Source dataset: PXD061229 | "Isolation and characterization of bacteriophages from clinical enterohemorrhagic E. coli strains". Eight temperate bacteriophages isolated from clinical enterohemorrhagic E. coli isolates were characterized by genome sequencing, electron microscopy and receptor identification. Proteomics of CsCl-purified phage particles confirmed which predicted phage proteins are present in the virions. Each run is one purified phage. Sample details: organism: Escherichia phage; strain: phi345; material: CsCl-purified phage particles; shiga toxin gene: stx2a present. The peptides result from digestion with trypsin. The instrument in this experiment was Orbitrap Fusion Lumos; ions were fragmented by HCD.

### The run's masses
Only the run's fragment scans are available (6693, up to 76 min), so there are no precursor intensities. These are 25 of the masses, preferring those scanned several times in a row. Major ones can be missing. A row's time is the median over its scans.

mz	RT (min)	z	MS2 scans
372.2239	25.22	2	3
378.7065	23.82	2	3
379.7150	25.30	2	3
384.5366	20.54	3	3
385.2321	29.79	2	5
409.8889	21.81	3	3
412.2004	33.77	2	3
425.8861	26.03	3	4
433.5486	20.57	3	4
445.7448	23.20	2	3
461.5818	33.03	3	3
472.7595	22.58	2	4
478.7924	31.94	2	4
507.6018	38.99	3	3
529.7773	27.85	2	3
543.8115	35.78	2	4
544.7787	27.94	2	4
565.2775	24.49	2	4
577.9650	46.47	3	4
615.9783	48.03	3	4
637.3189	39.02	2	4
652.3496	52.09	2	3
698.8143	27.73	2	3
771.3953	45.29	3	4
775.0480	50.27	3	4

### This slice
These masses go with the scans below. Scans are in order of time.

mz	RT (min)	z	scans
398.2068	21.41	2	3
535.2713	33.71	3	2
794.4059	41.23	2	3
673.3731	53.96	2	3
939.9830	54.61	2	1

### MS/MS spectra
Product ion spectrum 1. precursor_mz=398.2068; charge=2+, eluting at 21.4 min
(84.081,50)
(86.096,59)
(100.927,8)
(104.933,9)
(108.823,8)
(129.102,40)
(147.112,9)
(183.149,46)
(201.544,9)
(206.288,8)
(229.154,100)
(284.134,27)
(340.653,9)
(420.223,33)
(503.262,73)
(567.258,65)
Best candidate: KYAGM(ox)PI (confidence 50%); anything else (confidence 50%)
Fragment annotation:
(84.081,50) K-NH3 immonium
(86.096,59) L/I immonium
(100.927,8) ?
(104.933,9) ?
(108.823,8) ?
(129.102,40) ?
(147.112,9) ?
(183.149,46) ?
(201.544,9) ?
(206.288,8) ?
(229.154,100) y2+
(284.134,27) b5++
(340.653,9) ?
(420.223,33) b4+
(503.262,73) b5-CH4SO+
(567.258,65) b5+

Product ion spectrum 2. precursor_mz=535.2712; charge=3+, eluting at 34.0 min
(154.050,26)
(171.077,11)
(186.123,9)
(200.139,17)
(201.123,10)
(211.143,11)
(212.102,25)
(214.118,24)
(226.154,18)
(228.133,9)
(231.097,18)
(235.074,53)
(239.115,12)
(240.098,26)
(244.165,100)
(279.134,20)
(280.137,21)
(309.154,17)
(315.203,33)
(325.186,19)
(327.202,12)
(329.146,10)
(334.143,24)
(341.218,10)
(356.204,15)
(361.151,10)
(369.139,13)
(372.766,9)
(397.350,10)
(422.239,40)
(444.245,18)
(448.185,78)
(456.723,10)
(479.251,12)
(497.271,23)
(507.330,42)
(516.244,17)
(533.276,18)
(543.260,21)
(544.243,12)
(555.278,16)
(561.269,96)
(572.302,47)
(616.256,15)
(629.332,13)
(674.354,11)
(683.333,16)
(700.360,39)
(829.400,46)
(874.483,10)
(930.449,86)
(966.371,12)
Best candidate: SM(ox)VNILTEQQEAPK (confidence 99%)
Fragment annotation:
(154.050,26) ?
(171.077,11) b2-CH4SO+
(186.123,9) internal VN-CO
(200.139,17) internal NI-CO
(201.123,10) ?
(211.143,11) ?
(212.102,25) ?
(214.118,24) internal VN
(226.154,18) y2-H2O+
(228.133,9) internal NI
(231.097,18) internal TE
(235.074,53) b2+
(239.115,12) ?
(240.098,26) ?
(244.165,100) y2+
(279.134,20) ?
(280.137,21) ?
(309.154,17) ?
(315.203,33) y3+
(325.186,19) ?
(327.202,12) internal VNI
(329.146,10) internal QEA
(334.143,24) b3+
(341.218,10) internal NIL
(356.204,15) ?
(361.151,10) internal M(ox)VN
(369.139,13) ?
(372.766,9) ?
(397.350,10) ?
(422.239,40) ?
(444.245,18) y4+
(448.185,78) b4+
(456.723,10) y8-H2O++
(479.251,12) ?
(497.271,23) b5-CH4SO+
(507.330,42) ?
(516.244,17) ?
(533.276,18) a5+
(543.260,21) b5-H2O+
(544.243,12) b5-NH3+
(555.278,16) y5-NH3+
(561.269,96) b5+
(572.302,47) y5+
(616.256,15) ?
(629.332,13) ?
(674.354,11) b6+
(683.333,16) y6-NH3+
(700.360,39) y6+
(829.400,46) y7+
(874.483,10) ?
(930.449,86) y8+
(966.371,12) ?

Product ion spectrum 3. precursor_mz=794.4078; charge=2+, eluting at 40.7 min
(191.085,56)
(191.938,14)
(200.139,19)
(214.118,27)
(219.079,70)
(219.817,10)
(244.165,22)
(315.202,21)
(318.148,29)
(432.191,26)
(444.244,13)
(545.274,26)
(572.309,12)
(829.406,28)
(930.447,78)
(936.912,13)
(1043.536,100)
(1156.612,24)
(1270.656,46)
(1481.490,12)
Relative to scan 2, this peptide measures about 15.99 Da lighter. Shared peaks include scan 2's y2+, y3+, y4+, y5+, y7+ and y8+. Shifted by that mass: scan 2's b2+ to 219.079, b3+ to 318.148, b4+ to 432.191, b5+ to 545.274.
Best candidate: SMVNILTEQQEAPK (confidence 99%)
Fragment annotation:
(191.085,56) a2+
(191.938,14) ?
(200.139,19) ?
(214.118,27) internal VN
(219.079,70) b2+
(219.817,10) ?
(244.165,22) y2+
(315.202,21) y3+
(318.148,29) b3+
(432.191,26) b4+
(444.244,13) y4+
(545.274,26) b5+
(572.309,12) y5+
(829.406,28) y7+
(930.447,78) y8+
(936.912,13) ?
(1043.536,100) y9+
(1156.612,24) y10+
(1270.656,46) y11+
(1481.490,12) ?

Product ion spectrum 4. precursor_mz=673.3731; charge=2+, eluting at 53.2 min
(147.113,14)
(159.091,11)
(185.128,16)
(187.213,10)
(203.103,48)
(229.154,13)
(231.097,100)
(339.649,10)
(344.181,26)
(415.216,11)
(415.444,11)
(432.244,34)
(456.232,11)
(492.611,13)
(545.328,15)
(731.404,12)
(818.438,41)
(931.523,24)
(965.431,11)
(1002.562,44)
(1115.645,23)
Best candidate: TEIAISWIN(deam)GLK (confidence 90%)
Fragment annotation:
(147.113,14) y1+
(159.091,11) W immonium
(185.128,16) internal IA
(187.213,10) ?
(203.103,48) a2+
(229.154,13) ?
(231.097,100) b2+
(339.649,10) ?
(344.181,26) b3+
(415.216,11) b4+
(415.444,11) ?
(432.244,34) y4+
(456.232,11) ?
(492.611,13) ?
(545.328,15) y5+
(731.404,12) y6+
(818.438,41) y7+
(931.523,24) y8+
(965.431,11) ?
(1002.562,44) y9+
(1115.645,23) y10+

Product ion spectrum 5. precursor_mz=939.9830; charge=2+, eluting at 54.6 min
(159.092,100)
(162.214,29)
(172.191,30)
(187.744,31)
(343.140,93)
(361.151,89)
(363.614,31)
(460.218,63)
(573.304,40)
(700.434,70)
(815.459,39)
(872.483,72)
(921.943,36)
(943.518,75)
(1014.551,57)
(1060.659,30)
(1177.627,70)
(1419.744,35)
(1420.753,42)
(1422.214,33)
Best candidate: SSWVLEYAAGN(deam)GAALLQK (confidence 98%)
Fragment annotation:
(159.092,100) W immonium
(162.214,29) ?
(172.191,30) ?
(187.744,31) ?
(343.140,93) b3-H2O+
(361.151,89) b3+
(363.614,31) ?
(460.218,63) b4+
(573.304,40) b5+
(700.434,70) y7+
(815.459,39) y8+
(872.483,72) y9+
(921.943,36) ?
(943.518,75) y10+
(1014.551,57) y11+
(1060.659,30) ?
(1177.627,70) y12+
(1419.744,35) y14+
(1420.753,42) y14+ iso1
(1422.214,33) ?

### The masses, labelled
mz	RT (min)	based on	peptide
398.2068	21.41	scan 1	KYAGM(ox)PI (uncertain)
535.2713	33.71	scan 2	SM(ox)VNILTEQQEAPK
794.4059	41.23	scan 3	SMVNILTEQQEAPK
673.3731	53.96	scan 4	TEIAISWIN(deam)GLK
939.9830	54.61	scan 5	SSWVLEYAAGN(deam)GAALLQK